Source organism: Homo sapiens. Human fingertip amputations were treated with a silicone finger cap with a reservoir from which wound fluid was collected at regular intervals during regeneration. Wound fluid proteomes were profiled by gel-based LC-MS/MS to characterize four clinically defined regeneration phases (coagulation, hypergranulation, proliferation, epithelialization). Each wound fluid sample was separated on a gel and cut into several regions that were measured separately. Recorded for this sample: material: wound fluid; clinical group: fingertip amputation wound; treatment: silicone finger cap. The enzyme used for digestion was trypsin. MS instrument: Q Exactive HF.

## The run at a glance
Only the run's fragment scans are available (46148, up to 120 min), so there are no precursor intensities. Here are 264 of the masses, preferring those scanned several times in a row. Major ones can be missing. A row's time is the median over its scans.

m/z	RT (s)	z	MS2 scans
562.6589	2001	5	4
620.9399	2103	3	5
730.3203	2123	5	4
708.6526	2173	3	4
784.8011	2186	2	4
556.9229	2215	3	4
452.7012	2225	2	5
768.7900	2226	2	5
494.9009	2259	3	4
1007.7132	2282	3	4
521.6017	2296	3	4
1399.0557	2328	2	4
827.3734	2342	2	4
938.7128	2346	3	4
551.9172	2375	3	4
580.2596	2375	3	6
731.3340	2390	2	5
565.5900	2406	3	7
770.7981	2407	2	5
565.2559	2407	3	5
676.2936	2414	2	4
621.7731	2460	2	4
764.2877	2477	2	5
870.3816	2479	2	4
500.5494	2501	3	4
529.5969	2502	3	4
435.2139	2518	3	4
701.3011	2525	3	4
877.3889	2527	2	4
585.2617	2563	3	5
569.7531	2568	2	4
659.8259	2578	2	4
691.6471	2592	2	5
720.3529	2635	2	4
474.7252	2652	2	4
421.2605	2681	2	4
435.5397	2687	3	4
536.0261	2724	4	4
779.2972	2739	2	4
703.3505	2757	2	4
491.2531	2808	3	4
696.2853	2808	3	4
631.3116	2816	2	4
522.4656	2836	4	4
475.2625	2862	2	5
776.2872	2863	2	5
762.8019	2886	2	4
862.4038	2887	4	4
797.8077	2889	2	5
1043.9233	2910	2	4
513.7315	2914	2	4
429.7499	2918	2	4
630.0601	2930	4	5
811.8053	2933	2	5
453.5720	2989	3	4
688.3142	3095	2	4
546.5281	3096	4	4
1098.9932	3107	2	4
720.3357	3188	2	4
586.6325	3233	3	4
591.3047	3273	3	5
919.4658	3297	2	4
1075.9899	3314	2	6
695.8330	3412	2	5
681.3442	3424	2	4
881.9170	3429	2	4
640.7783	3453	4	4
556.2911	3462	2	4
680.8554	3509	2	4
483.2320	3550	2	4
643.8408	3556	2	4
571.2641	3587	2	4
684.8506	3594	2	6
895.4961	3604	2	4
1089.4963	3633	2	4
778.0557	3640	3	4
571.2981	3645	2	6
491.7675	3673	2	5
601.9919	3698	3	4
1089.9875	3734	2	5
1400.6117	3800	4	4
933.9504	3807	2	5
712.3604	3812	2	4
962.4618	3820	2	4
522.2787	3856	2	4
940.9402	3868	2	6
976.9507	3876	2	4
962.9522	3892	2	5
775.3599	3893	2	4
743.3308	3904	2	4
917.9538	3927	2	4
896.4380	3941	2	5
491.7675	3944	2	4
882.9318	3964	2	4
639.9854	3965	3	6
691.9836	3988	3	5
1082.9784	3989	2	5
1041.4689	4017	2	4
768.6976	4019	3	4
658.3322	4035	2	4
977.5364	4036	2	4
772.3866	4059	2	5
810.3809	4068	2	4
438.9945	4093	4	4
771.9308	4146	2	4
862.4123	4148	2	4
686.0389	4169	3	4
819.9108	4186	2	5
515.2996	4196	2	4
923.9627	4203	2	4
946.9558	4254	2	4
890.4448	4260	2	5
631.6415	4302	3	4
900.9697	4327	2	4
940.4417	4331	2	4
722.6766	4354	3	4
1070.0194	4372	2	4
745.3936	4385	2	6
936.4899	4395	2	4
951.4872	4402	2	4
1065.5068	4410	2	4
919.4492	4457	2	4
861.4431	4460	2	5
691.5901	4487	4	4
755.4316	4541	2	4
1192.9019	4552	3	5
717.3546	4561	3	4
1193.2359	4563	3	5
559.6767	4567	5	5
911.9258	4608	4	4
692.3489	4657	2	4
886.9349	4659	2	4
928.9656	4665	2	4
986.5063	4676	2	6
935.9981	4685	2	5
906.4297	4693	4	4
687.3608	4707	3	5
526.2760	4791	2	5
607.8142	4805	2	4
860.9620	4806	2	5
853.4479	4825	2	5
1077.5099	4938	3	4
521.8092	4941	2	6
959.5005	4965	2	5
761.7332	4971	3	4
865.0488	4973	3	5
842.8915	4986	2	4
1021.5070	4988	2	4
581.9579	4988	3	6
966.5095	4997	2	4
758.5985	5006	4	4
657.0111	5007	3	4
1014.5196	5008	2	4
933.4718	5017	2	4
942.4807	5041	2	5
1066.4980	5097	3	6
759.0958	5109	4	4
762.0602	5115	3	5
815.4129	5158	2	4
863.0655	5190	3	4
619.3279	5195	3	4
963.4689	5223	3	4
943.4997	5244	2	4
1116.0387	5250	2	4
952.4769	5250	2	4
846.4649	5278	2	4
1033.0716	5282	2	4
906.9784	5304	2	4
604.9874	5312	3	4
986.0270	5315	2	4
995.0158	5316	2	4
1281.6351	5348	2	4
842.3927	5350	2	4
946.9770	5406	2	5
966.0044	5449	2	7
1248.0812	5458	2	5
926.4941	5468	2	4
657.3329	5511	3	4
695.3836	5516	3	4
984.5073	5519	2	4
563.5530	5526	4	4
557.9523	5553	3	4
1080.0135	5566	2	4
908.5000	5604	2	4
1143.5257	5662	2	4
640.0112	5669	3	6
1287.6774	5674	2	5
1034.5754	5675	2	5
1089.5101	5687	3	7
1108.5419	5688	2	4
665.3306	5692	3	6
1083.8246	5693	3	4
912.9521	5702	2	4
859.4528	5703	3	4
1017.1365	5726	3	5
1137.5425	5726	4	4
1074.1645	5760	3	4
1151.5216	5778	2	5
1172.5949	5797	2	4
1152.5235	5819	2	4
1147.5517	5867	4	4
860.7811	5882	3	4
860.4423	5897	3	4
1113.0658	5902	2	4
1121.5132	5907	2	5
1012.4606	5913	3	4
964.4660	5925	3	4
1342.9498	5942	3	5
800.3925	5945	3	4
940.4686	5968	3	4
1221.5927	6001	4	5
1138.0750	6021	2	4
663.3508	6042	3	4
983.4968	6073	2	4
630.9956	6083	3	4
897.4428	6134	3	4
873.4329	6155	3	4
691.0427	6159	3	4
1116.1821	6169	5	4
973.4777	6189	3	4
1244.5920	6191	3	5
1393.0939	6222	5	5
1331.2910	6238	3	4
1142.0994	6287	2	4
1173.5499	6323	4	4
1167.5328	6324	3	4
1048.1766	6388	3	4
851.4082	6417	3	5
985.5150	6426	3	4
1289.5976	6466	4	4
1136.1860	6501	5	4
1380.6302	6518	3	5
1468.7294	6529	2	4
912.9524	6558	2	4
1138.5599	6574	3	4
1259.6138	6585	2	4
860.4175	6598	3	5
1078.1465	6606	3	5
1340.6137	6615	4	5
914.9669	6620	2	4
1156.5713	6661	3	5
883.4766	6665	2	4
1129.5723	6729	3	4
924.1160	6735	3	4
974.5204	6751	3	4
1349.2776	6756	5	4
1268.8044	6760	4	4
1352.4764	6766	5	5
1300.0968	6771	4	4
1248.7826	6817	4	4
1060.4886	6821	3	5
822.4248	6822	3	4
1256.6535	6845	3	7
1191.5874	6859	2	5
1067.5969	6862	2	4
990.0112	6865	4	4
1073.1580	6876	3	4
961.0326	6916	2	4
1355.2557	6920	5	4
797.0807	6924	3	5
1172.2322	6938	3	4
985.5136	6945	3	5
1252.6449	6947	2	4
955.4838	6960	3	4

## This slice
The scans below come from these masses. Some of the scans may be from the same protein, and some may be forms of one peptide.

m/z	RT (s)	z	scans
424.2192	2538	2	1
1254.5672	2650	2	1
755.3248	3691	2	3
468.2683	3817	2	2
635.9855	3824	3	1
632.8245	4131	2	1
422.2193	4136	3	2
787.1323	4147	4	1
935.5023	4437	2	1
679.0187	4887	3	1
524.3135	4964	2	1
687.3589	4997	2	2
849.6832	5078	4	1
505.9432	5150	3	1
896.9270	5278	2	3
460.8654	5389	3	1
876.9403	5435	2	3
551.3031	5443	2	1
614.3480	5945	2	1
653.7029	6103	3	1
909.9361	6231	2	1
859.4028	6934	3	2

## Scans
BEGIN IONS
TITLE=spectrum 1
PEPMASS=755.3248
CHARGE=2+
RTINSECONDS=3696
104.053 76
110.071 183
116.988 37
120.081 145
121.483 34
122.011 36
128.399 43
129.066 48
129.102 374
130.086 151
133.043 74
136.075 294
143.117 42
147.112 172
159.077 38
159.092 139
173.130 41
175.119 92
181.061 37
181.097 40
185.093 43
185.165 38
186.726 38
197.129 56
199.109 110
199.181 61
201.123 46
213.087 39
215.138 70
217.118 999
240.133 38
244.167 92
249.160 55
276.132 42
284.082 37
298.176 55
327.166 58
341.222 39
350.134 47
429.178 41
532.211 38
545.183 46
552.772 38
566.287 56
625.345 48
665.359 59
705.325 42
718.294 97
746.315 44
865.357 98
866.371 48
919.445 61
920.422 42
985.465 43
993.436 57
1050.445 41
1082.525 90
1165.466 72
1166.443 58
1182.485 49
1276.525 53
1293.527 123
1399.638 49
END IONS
Sequences that fit:
1. KQC(cam)DWFQGDQPT (0.99)
Interpreted peaks: 120.081 is imm. F | 133.043 is imm. C(cam) | 159.092 is imm. W | 199.109 is y2-H2O | 217.118 is y2 | 240.133 is b2-NH3 | 327.166 is y3-H2O | 532.211 is b4 | 718.294 is b5 | 746.315 is precursor-H2O++ | 865.357 is b6 | 993.436 is b7 | 1050.445 is b8 | 1165.466 is b9 | 1276.525 is b10-NH3 | 1293.527 is b10

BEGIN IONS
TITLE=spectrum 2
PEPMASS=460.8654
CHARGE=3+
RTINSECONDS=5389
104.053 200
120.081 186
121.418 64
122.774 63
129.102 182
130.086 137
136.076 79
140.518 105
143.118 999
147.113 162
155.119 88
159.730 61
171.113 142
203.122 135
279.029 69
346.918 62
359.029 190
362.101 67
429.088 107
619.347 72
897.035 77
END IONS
Sequences that fit: no peptide assigned

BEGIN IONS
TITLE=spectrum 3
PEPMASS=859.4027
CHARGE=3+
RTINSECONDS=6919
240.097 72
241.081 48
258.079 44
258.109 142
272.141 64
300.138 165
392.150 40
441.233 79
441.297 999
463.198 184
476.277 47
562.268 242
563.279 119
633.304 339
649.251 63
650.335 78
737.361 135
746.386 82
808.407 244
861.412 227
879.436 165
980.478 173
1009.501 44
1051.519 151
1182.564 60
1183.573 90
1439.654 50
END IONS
Sequences that fit:
1. (+26)-LC(cam)YVALDFEQEMATAASSSSLEK (0.90)
Interpreted peaks: 240.097 is int EQ-H2O | 258.109 is int EQ | 272.141 is a2 | 300.138 is b2 | 463.198 is b3 | 476.277 is y4 | 562.268 is b4 | 633.304 is b5 | 650.335 is y6 | 737.361 is y7 | 746.386 is b6 | 808.407 is y8 | 861.412 is b7 | 879.436 is y9 | 980.478 is y10 | 1051.519 is y11 | 1182.564 is y12 | 1439.654 is y14

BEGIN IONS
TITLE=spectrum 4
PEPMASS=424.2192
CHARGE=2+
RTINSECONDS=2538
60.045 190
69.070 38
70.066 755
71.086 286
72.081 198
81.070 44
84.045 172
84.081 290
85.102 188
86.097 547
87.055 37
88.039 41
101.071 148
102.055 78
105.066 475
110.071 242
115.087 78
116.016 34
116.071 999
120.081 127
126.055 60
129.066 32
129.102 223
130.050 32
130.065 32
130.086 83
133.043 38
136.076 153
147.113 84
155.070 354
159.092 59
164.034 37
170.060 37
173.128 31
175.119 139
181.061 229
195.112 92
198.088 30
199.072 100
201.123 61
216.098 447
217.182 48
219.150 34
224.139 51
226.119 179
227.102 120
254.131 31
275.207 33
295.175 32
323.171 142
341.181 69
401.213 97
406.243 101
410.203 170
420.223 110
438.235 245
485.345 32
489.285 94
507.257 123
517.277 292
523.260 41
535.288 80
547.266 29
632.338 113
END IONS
Sequences that fit:
1. SQPPPPQP (0.99)
Interpreted peaks: 60.045 is a1 | 70.066 is imm. P | 84.045 is imm. Q-NH3 | 101.071 is imm. Q | 116.071 is y1 | 198.088 is b2-H2O | 199.072 is b2-NH3 | 216.098 is b2 | 226.119 is y2-H2O | 227.102 is y2-NH3 | 323.171 is y3-H2O | 341.181 is y3 | 410.203 is b4 | 420.223 is y4-H2O | 438.235 is y4 | 507.257 is b5 | 517.277 is int PPPPQ | 535.288 is y5 | 632.338 is y6

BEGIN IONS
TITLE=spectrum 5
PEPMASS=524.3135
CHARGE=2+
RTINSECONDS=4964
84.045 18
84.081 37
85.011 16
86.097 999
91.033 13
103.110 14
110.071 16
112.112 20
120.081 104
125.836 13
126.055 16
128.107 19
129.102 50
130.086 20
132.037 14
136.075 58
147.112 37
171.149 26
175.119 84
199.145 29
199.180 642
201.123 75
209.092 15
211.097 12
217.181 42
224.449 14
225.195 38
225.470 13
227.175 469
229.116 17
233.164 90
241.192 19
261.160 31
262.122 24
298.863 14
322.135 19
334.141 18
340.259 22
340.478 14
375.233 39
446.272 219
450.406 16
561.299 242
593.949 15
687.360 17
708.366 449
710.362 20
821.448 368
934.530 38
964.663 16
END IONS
Sequences that fit:
1. LLILE(cam)YAR (0.25)
2. LLLIDYAAR (0.05)
Another sequence also explains some of the peaks.
Interpreted peaks under the best match: 86.097 is imm. L/I | 136.075 is imm. Y | 175.119 is y1 | 199.180 is a2 | 227.175 is b2 | 340.259 is b3 | 708.366 is y5 | 821.448 is y6 | 934.530 is y7

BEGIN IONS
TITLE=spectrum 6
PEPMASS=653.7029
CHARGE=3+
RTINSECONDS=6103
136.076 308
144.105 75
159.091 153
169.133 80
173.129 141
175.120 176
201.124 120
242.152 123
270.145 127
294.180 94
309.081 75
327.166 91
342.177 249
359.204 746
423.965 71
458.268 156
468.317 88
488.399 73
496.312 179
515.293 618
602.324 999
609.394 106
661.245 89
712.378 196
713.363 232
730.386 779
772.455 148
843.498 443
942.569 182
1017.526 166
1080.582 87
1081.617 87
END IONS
Sequences that fit:
1. APKLLIYAASSLQSGVPSR isolated at M+1 (0.90)
Interpreted peaks: 136.076 is imm. Y | 173.129 is int SL-CO | 175.120 is y1 | 201.124 is int SL | 242.152 is int LQ | 342.177 is y3-NH3 | 359.204 is y3 | 458.268 is y4 | 515.293 is y5 | 602.324 is y6 | 712.378 is y7-H2O | 713.363 is y7-NH3 | 730.386 is y7 | 1017.526 is y10

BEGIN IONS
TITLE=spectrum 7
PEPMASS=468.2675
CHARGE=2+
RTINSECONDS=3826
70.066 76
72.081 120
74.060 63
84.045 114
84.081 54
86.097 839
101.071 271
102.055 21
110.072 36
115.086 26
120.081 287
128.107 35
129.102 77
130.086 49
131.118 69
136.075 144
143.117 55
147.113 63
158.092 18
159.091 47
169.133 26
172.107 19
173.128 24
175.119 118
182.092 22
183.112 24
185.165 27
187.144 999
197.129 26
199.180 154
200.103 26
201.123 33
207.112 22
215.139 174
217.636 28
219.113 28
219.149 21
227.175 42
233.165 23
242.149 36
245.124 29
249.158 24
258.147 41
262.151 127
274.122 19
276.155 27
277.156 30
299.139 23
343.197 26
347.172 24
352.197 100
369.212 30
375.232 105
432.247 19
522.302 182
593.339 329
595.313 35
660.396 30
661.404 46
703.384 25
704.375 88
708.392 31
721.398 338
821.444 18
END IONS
Sequences that fit:
1. TLQAFLSR (0.99)
Interpreted peaks: 74.060 is a1 | 84.045 is imm. Q-NH3 | 86.097 is imm. L/I | 101.071 is imm. Q | 120.081 is imm. F | 158.092 is y1-NH3 | 172.107 is int QA-CO | 173.128 is int LS-CO | 175.119 is y1 | 183.112 is int LS-H2O | 187.144 is a2 | 197.129 is b2-H2O | 200.103 is int QA | 201.123 is int LS | 215.139 is b2 | 219.113 is int AF | 242.149 is int LQ | 245.124 is y2-NH3 | 262.151 is y2 | 343.197 is b3 | 347.172 is int QAF | 352.197 is y6-H2O++ | 375.232 is y3 | 522.302 is y4 | 593.339 is y5 | 703.384 is y6-H2O | 704.375 is y6-NH3 | 721.398 is y6

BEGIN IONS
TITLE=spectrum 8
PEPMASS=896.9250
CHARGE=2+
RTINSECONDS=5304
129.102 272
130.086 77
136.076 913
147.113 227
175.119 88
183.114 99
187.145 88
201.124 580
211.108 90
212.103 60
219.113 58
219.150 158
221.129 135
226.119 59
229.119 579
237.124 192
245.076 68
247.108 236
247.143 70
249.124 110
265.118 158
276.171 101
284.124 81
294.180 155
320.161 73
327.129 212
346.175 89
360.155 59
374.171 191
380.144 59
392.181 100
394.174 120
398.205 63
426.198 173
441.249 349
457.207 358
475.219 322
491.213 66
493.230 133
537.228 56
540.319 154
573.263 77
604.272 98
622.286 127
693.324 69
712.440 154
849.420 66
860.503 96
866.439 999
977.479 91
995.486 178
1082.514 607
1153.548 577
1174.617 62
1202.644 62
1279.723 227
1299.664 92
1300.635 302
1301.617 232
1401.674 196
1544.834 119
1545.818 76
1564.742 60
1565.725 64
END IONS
Sequences that fit:
1. EVYTFASEPNDVFFK (0.99)
Interpreted peaks: 129.102 is y1-H2O | 130.086 is y1-NH3 | 136.076 is imm. Y | 147.113 is y1 | 201.124 is a2 | 211.108 is b2-H2O | 212.103 is int PN | 219.113 is int FA | 219.150 is int VF-CO | 221.129 is int TF-CO | 229.119 is b2 | 237.124 is int YT-CO | 247.108 is int YT-H2O | 247.143 is int VF | 249.124 is int TF | 265.118 is int YT | 276.171 is y2-H2O | 294.180 is y2 | 320.161 is int TFA | 327.129 is int PND | 374.171 is b3-H2O | 392.181 is b3 | 426.198 is int PNDV | 441.249 is y3 | 475.219 is b4-H2O | 493.230 is b4 | 540.319 is y4 | 573.263 is int PNDVF | 622.286 is b5-H2O | 693.324 is b6-H2O | 849.420 is y7-NH3 | 866.439 is y7 | 977.479 is y8-H2O | 995.486 is y8 | 1082.514 is y9 | 1153.548 is y10 | 1300.635 is y11 | 1401.674 is y12 | 1564.742 is y13

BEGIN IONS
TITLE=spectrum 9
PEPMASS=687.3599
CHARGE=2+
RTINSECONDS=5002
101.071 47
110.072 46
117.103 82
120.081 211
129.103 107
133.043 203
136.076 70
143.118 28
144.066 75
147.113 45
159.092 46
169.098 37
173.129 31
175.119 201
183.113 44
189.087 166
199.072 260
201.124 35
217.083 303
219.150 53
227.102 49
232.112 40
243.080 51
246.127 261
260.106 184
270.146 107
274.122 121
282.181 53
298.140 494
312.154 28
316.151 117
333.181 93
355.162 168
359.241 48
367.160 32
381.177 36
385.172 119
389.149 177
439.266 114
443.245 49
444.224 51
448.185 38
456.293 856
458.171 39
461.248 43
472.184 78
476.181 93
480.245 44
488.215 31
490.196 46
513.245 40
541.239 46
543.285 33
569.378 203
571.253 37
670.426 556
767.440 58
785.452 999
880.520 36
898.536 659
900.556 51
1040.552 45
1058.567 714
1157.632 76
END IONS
Sequences that fit:
1. DTVC(cam)LDTLPALR (0.99)
Interpreted peaks: 133.043 is imm. C(cam) | 169.098 is int PA | 173.129 is int TV-CO | 175.119 is y1 | 183.113 is int TV-H2O | 189.087 is a2 | 199.072 is b2-H2O | 201.124 is int TV | 217.083 is b2 | 232.112 is int VC(cam)-CO | 246.127 is int C(cam)L-CO | 260.106 is int VC(cam) | 274.122 is int C(cam)L | 282.181 is int LPA | 298.140 is b3-H2O | 316.151 is b3 | 359.241 is y3 | 389.149 is int C(cam)LD | 439.266 is y4-NH3 | 448.185 is a4 | 456.293 is y4 | 458.171 is b4-H2O | 476.181 is b4 | 488.215 is int VC(cam)LD | 490.196 is int C(cam)LDT | 569.378 is y5 | 571.253 is b5-H2O | 670.426 is y6 | 767.440 is y7-H2O | 785.452 is y7 | 880.520 is y8-H2O | 898.536 is y8 | 1040.552 is y9-H2O | 1058.567 is y9 | 1157.632 is y10

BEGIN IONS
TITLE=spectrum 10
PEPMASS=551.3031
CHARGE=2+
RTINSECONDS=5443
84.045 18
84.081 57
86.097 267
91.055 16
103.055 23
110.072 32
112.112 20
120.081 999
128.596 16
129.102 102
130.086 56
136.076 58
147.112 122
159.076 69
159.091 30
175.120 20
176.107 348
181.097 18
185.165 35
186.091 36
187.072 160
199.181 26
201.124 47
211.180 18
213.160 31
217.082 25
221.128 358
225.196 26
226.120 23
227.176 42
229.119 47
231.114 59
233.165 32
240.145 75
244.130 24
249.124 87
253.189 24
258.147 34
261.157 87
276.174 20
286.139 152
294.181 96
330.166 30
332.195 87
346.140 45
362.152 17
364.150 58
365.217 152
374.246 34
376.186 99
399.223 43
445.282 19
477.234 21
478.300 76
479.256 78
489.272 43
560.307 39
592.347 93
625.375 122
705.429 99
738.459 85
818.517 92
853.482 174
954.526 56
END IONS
Sequences that fit:
1. FTDLHSIIR (0.90)
Interpreted peaks: 86.097 is imm. L/I | 110.072 is imm. H | 120.081 is imm. F | 175.120 is y1 | 199.181 is int II-CO | 201.124 is int SI | 217.082 is int TD | 221.128 is a2 | 227.176 is int II | 229.119 is int DL | 231.114 is b2-H2O | 249.124 is b2 | 330.166 is int TDL | 346.140 is b3-H2O | 364.150 is b3 | 477.234 is b4 | 625.375 is y5 | 738.459 is y6 | 853.482 is y7 | 954.526 is y8

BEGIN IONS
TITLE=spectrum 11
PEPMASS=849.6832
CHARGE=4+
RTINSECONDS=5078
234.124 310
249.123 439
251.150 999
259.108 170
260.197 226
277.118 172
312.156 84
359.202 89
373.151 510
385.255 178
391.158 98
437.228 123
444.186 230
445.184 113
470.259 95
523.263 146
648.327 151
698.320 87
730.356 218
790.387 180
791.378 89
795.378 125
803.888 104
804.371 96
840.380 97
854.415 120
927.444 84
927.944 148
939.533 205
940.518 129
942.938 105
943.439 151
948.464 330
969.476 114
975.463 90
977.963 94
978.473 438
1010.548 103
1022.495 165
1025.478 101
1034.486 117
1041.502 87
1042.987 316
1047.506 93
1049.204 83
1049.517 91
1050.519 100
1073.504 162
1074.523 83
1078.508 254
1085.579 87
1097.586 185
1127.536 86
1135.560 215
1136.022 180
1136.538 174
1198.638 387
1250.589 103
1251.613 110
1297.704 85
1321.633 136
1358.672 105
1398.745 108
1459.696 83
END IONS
Sequences that fit: unidentified

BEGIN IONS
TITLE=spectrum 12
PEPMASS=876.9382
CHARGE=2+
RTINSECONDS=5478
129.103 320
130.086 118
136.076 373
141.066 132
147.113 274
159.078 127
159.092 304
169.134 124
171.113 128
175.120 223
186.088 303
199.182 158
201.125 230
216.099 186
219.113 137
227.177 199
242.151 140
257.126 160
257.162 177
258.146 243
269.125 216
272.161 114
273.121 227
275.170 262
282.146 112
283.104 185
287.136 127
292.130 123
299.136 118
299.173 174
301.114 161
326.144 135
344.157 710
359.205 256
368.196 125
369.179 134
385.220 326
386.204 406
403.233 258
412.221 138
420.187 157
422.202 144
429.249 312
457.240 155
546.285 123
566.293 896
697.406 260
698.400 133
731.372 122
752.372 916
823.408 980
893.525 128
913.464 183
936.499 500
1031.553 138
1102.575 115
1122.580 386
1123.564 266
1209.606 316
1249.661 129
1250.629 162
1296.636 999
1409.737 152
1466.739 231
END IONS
Sequences that fit:
1. ASQGISSWLAWYQQK (0.99)
Interpreted peaks: 129.103 is y1-H2O | 130.086 is y1-NH3 | 136.076 is imm. Y | 141.066 is b2-H2O | 147.113 is y1 | 159.078 is b2 | 159.092 is imm. W | 171.113 is int GI | 186.088 is int QG | 201.125 is int IS | 216.099 is int SQ | 257.126 is int QQ | 257.162 is y2-H2O | 258.146 is y2-NH3 | 269.125 is b3-H2O | 273.121 is int SQG | 275.170 is y2 | 287.136 is b3 | 292.130 is int YQ | 299.173 is int QGI | 326.144 is b4-H2O | 344.157 is b4 | 385.220 is y3-H2O | 386.204 is y3-NH3 | 403.233 is y3 | 420.187 is int YQQ | 429.249 is a5 | 457.240 is b5 | 566.293 is y4 | 752.372 is y5 | 823.408 is y6 | 936.499 is y7 | 1122.580 is y8 | 1209.606 is y9 | 1296.636 is y10 | 1409.737 is y11 | 1466.739 is y12

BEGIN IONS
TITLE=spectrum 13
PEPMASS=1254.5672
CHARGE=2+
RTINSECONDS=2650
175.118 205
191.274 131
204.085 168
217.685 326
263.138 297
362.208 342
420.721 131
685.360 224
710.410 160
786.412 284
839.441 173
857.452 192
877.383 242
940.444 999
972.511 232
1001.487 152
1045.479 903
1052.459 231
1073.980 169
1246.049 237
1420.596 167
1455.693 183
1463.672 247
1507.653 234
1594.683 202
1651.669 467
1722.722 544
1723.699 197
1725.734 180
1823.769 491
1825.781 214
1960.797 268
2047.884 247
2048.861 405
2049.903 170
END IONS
Sequences that fit:
1. YVVVSHTAGSSC(cam)NTPASC(cam)QQQAR (0.99)
Interpreted peaks: 175.118 is y1 | 263.138 is b2 | 362.208 is b3 | 685.360 is b6 | 786.412 is b7 | 839.441 is b8-H2O | 857.452 is b8 | 877.383 is y7 | 1001.487 is b10 | 1045.479 is y9 | 1073.980 is y20++ | 1246.049 is precursor-NH3++ | 1420.596 is y12 | 1463.672 is b14 | 1507.653 is y13 | 1594.683 is y14 | 1651.669 is y15 | 1722.722 is y16 | 1823.769 is y17 | 1960.797 is y18 | 2047.884 is y19

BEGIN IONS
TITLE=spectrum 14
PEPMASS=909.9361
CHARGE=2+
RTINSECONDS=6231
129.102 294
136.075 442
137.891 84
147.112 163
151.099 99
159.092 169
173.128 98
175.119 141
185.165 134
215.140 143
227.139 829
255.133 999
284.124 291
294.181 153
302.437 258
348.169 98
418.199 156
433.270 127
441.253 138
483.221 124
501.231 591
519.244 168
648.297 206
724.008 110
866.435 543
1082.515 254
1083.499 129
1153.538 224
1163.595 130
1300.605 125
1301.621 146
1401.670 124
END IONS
Relative to scan 8, the neutral mass is about 26.02 Da heavier. Shared peaks include that scan's y1, y2, y3, y7, y9, y10 and y12. Moved by the same mass: scan 8's b2 to 255.133, b3 to 418.199, b4 to 519.244.
Sequences that fit:
1. (+26)-EVYTFASEPNDVFFK (0.90)
Interpreted peaks: 129.102 is y1-H2O | 136.075 is imm. Y | 147.112 is y1 | 227.139 is a2 | 255.133 is b2 | 294.181 is y2 | 418.199 is b3 | 441.253 is y3 | 483.221 is int YTFA | 501.231 is b4-H2O | 519.244 is b4 | 648.297 is b5-H2O | 866.435 is y7 | 1082.515 is y9 | 1153.538 is y10 | 1300.605 is y11 | 1401.670 is y12

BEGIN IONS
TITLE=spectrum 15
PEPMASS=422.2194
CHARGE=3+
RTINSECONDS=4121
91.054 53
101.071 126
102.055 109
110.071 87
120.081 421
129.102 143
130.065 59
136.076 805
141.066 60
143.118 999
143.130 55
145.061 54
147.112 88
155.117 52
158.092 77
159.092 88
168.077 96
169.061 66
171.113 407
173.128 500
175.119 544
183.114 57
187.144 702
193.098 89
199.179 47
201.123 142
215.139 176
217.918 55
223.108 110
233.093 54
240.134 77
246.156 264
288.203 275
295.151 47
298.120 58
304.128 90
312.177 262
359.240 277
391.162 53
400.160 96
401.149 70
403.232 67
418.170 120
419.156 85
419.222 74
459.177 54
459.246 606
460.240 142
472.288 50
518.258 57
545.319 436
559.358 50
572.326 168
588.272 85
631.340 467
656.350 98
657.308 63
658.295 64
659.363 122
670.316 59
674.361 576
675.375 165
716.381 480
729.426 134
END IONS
Sequences that fit:
1. QGYSLGSLFHR (0.99)
Interpreted peaks: 101.071 is a1 | 110.071 is imm. H | 120.081 is imm. F | 136.076 is imm. Y | 158.092 is a2 | 168.077 is b2-H2O | 169.061 is b2-NH3 | 175.119 is y1 | 295.151 is y2-NH3 | 312.177 is y2 | 418.170 is b4-H2O | 419.156 is b4-NH3 | 459.246 is y3 | 572.326 is y4 | 588.272 is b6-H2O | 659.363 is y5 | 716.381 is y6

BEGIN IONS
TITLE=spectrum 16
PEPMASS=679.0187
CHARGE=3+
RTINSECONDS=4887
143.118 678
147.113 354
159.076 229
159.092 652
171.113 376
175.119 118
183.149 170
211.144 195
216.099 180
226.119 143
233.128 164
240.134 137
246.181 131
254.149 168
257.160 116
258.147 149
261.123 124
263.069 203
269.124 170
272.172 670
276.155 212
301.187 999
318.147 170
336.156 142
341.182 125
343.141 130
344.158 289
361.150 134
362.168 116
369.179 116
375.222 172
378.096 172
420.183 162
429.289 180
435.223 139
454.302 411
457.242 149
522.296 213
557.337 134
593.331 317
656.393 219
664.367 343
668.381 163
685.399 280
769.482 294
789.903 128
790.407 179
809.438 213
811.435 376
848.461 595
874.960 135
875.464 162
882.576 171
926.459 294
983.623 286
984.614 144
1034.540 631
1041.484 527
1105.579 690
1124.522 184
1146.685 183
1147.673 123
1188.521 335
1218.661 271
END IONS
Compared with scan 12, the neutral mass is about 282.17 Da heavier. Shared peaks include that scan's b2, b4, b5 and y1. Moved by the same mass: scan 12's y2 to 557.337 (y5 here), y3 to 685.399 (y6 here), y4 to 848.461 (y7 here), y5 to 1034.540 (y8 here), y6 to 1105.579 (y9 here).
Sequences that fit:
1. ASQGISSWLAWYQQKPGK (0.99)
Interpreted peaks: 147.113 is y1 | 159.076 is b2 | 159.092 is imm. W | 240.134 is int GIS-H2O | 258.147 is int GIS | 269.124 is b3-H2O | 301.187 is y3 | 343.141 is int SSW-H2O | 344.158 is b4 | 361.150 is int SSW | 457.242 is b5 | 557.337 is y5 | 685.399 is y6 | 789.903 is y13++ | 790.407 is y13++ isotope | 848.461 is y7 | 874.960 is y15++ | 875.464 is y15++ isotope | 1034.540 is y8 | 1105.579 is y9 | 1218.661 is y10
Another precursor seems to contribute: AVM(ox)DDFAAFVEK/2 at m/z 679.82, with 171.113 is b2 | 276.155 is y2 | 318.147 is b3 | 375.222 is y3 | 593.331 is y5 | 664.367 is y6 | 811.435 is y7 | 926.459 is y8 | 1041.484 is y9 | 1188.521 is y10

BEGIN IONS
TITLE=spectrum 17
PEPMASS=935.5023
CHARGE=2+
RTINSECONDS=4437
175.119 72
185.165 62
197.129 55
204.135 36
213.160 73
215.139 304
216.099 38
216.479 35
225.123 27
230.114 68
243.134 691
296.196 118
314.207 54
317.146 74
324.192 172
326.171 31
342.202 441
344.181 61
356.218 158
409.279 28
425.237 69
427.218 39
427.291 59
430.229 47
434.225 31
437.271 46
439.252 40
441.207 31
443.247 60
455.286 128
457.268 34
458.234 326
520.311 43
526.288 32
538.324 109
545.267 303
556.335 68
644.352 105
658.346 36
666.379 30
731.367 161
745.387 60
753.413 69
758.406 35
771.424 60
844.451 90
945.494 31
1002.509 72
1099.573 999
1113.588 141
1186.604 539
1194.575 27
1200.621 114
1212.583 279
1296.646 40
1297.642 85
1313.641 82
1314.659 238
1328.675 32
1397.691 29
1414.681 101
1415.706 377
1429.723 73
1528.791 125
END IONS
Sequences that fit: unassigned

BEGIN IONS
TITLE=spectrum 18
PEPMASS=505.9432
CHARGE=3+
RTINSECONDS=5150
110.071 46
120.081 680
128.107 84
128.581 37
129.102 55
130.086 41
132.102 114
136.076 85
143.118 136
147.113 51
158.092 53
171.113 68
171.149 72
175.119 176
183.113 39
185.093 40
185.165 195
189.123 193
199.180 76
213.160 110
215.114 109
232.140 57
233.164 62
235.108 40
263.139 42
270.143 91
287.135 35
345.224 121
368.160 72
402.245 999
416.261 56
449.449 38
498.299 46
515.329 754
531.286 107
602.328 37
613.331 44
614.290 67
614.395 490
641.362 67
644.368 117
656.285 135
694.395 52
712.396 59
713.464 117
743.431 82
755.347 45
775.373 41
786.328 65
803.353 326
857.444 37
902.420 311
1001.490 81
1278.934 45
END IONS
Sequences that fit:
1. C(cam)KGYFFVVLGIGR (0.99)
Interpreted peaks: 120.081 is imm. F | 136.076 is imm. Y | 143.118 is int LG-CO | 158.092 is y1-NH3 | 171.113 is int LG | 175.119 is y1 | 185.165 is int VL-CO | 213.160 is int VL | 215.114 is y2-NH3 | 232.140 is y2 | 345.224 is y3 | 368.160 is int GYF | 402.245 is y4 | 498.299 is y5-NH3 | 515.329 is y5 | 614.395 is y6 | 656.285 is b5 | 713.464 is y7 | 786.328 is b6-NH3 | 803.353 is b6 | 902.420 is b7 | 1001.490 is b8

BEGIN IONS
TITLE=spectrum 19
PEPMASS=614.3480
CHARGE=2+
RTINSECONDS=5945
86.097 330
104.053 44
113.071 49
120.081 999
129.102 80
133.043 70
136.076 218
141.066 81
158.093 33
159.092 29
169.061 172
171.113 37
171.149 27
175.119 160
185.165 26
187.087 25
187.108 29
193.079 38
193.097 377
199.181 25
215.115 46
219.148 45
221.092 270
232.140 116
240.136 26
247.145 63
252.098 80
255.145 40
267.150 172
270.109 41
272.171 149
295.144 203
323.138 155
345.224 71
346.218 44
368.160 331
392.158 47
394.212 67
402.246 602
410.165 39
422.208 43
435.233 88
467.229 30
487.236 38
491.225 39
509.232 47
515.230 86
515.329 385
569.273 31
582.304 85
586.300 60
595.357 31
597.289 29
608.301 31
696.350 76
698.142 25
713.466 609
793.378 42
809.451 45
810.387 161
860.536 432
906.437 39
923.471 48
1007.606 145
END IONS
Compared with scan 18, the neutral mass is about 288.13 Da lighter. Shared peaks include scan 18's y1, y2, y3, y4, y5 and y7. Moved by the same mass: scan 18's b5 to 368.160 (b3 here), b6 to 515.230 (b4 here).
Sequences that fit:
1. GYFFVVLGIGR (0.99)
Interpreted peaks: 86.097 is imm. L/I | 120.081 is imm. F | 136.076 is imm. Y | 158.093 is y1-NH3 | 171.113 is int LG | 175.119 is y1 | 193.097 is a2 | 215.115 is y2-NH3 | 219.148 is int FV-CO | 221.092 is b2 | 232.140 is y2 | 247.145 is int FV | 267.150 is int FF-CO | 295.144 is int FF | 345.224 is y3 | 368.160 is b3 | 394.212 is int FFV | 402.246 is y4 | 487.236 is a4 | 515.230 is b4 | 515.329 is y5 | 713.466 is y7 | 860.536 is y8 | 1007.606 is y9

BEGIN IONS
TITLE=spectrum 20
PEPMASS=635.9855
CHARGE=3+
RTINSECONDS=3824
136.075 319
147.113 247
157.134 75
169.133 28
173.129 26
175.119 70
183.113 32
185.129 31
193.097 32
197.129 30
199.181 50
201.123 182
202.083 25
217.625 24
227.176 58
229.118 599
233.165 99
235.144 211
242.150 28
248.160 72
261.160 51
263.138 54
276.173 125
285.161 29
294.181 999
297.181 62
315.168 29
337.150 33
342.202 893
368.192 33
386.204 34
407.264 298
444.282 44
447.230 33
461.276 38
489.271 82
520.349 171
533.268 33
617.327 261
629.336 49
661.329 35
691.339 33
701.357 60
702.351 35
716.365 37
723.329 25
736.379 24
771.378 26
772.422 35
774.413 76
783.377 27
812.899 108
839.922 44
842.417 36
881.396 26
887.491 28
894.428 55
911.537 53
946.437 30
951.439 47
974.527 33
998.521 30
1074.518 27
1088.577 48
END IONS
Sequences that fit:
1. FIDERLLM(ox)YSFVNDK (0.30)
Interpreted peaks: 136.075 is imm. Y | 147.113 is y1 | 233.165 is a2 | 261.160 is b2 | 661.329 is b5 | 691.339 is y6-H2O | 701.357 is y11++ | 774.413 is b6 | 887.491 is b7

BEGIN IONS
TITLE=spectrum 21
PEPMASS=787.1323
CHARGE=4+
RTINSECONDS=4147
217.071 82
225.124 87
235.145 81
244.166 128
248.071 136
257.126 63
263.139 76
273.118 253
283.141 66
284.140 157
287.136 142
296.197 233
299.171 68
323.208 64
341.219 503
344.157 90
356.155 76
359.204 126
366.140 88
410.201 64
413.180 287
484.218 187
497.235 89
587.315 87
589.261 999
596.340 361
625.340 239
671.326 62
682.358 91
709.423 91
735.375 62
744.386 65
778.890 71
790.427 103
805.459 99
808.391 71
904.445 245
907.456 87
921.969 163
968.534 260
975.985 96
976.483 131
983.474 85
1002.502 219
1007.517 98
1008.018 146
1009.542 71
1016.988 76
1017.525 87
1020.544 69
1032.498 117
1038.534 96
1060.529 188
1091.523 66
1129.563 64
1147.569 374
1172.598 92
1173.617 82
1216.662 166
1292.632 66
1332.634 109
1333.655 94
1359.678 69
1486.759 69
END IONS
Sequences that fit: no confident match

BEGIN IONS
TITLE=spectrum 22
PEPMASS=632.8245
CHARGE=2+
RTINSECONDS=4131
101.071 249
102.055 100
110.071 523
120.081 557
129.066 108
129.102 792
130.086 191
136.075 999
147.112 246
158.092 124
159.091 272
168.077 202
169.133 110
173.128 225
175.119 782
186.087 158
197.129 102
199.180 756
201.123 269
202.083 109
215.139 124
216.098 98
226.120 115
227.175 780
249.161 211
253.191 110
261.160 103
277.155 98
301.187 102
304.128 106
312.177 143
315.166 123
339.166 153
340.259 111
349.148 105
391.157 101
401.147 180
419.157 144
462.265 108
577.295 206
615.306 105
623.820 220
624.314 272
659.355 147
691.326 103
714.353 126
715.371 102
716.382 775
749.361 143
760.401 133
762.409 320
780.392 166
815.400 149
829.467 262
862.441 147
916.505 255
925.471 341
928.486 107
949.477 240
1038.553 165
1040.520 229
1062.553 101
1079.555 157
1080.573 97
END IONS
Same neutral mass as scan 15, at another charge and at about the same time. Shared peaks include that scan's y1, y2, y5 and y6.
Sequences that fit:
1. QGYSLGSLFHR (0.99)
Interpreted peaks: 101.071 is a1 | 110.071 is imm. H | 120.081 is imm. F | 136.075 is imm. Y | 158.092 is a2 | 168.077 is b2-H2O | 173.128 is int SL-CO | 175.119 is y1 | 186.087 is b2 | 201.123 is int SL | 261.160 is int LF | 312.177 is y2 | 349.148 is b3 | 419.157 is b4-NH3 | 623.820 is precursor-H2O++ | 624.314 is precursor-NH3++ | 659.355 is y5 | 716.382 is y6 | 829.467 is y7 | 916.505 is y8 | 1079.555 is y9

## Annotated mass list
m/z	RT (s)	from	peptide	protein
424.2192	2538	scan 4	SQPPPPQP	COL6A3
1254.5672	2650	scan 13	YVVVSHTAGSSC(cam)NTPASC(cam)QQQAR	PGLYRP1
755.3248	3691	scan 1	KQC(cam)DWFQGDQPT	COL6A3
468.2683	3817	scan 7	TLQAFLSR	TREX2
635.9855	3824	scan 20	FIDERLLM(ox)YSFVNDK (only a guess)	-
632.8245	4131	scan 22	QGYSLGSLFHR	TREX2
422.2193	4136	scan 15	QGYSLGSLFHR	TREX2
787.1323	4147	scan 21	unknown	-
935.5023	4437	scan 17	unknown	-
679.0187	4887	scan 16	ASQGISSWLAWYQQKPGK	IGKV1D-12 (or a close relative)
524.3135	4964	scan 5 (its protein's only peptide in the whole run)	LLILE(cam)YAR (only a guess)	NRDC, if the peptide is right (rests on one peptide)
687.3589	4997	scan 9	DTVC(cam)LDTLPALR	TREX2
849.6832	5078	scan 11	unknown	-
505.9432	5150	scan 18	C(cam)KGYFFVVLGIGR	COL6A3
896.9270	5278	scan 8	EVYTFASEPNDVFFK	COL6A3
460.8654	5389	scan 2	unknown	-
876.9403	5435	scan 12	ASQGISSWLAWYQQK	IGKV1D-12 (or a close relative)
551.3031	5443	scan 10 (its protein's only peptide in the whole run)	FTDLHSIIR	EFCAB5 (rests on one peptide)
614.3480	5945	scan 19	GYFFVVLGIGR	COL6A3
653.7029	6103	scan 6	APKLLIYAASSLQSGVPSR isolated at M+1	IGKV1D-12 (or a close relative)
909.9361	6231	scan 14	(+26)-EVYTFASEPNDVFFK	COL6A3
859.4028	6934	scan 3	(+26)-LC(cam)YVALDFEQEMATAASSSSLEK	ACTG1 (or a close relative)

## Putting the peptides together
- Scans 1, 4, 8, 14, 18 and 19: 5 peptides of Collagen alpha-3(VI) chain (COL6A3, P12111). These scans cover residues 2764-2776, 2782-2796, 2834-2845 and 3079-3086 of its 3177 residues.
- Scans 6, 12 and 16: 3 peptides of Immunoglobulin kappa variable 1D-12 (IGKV1D-12, P01611). These scans cover residues 47-83 of its 117 residues. Each could also come from a close relative.
- Scans 7, 9, 15 and 22: 3 peptides of Three prime repair exonuclease 2 (TREX2, Q9BQ50). These scans cover residues 100-107, 141-152 and 168-178 of its 236 residues.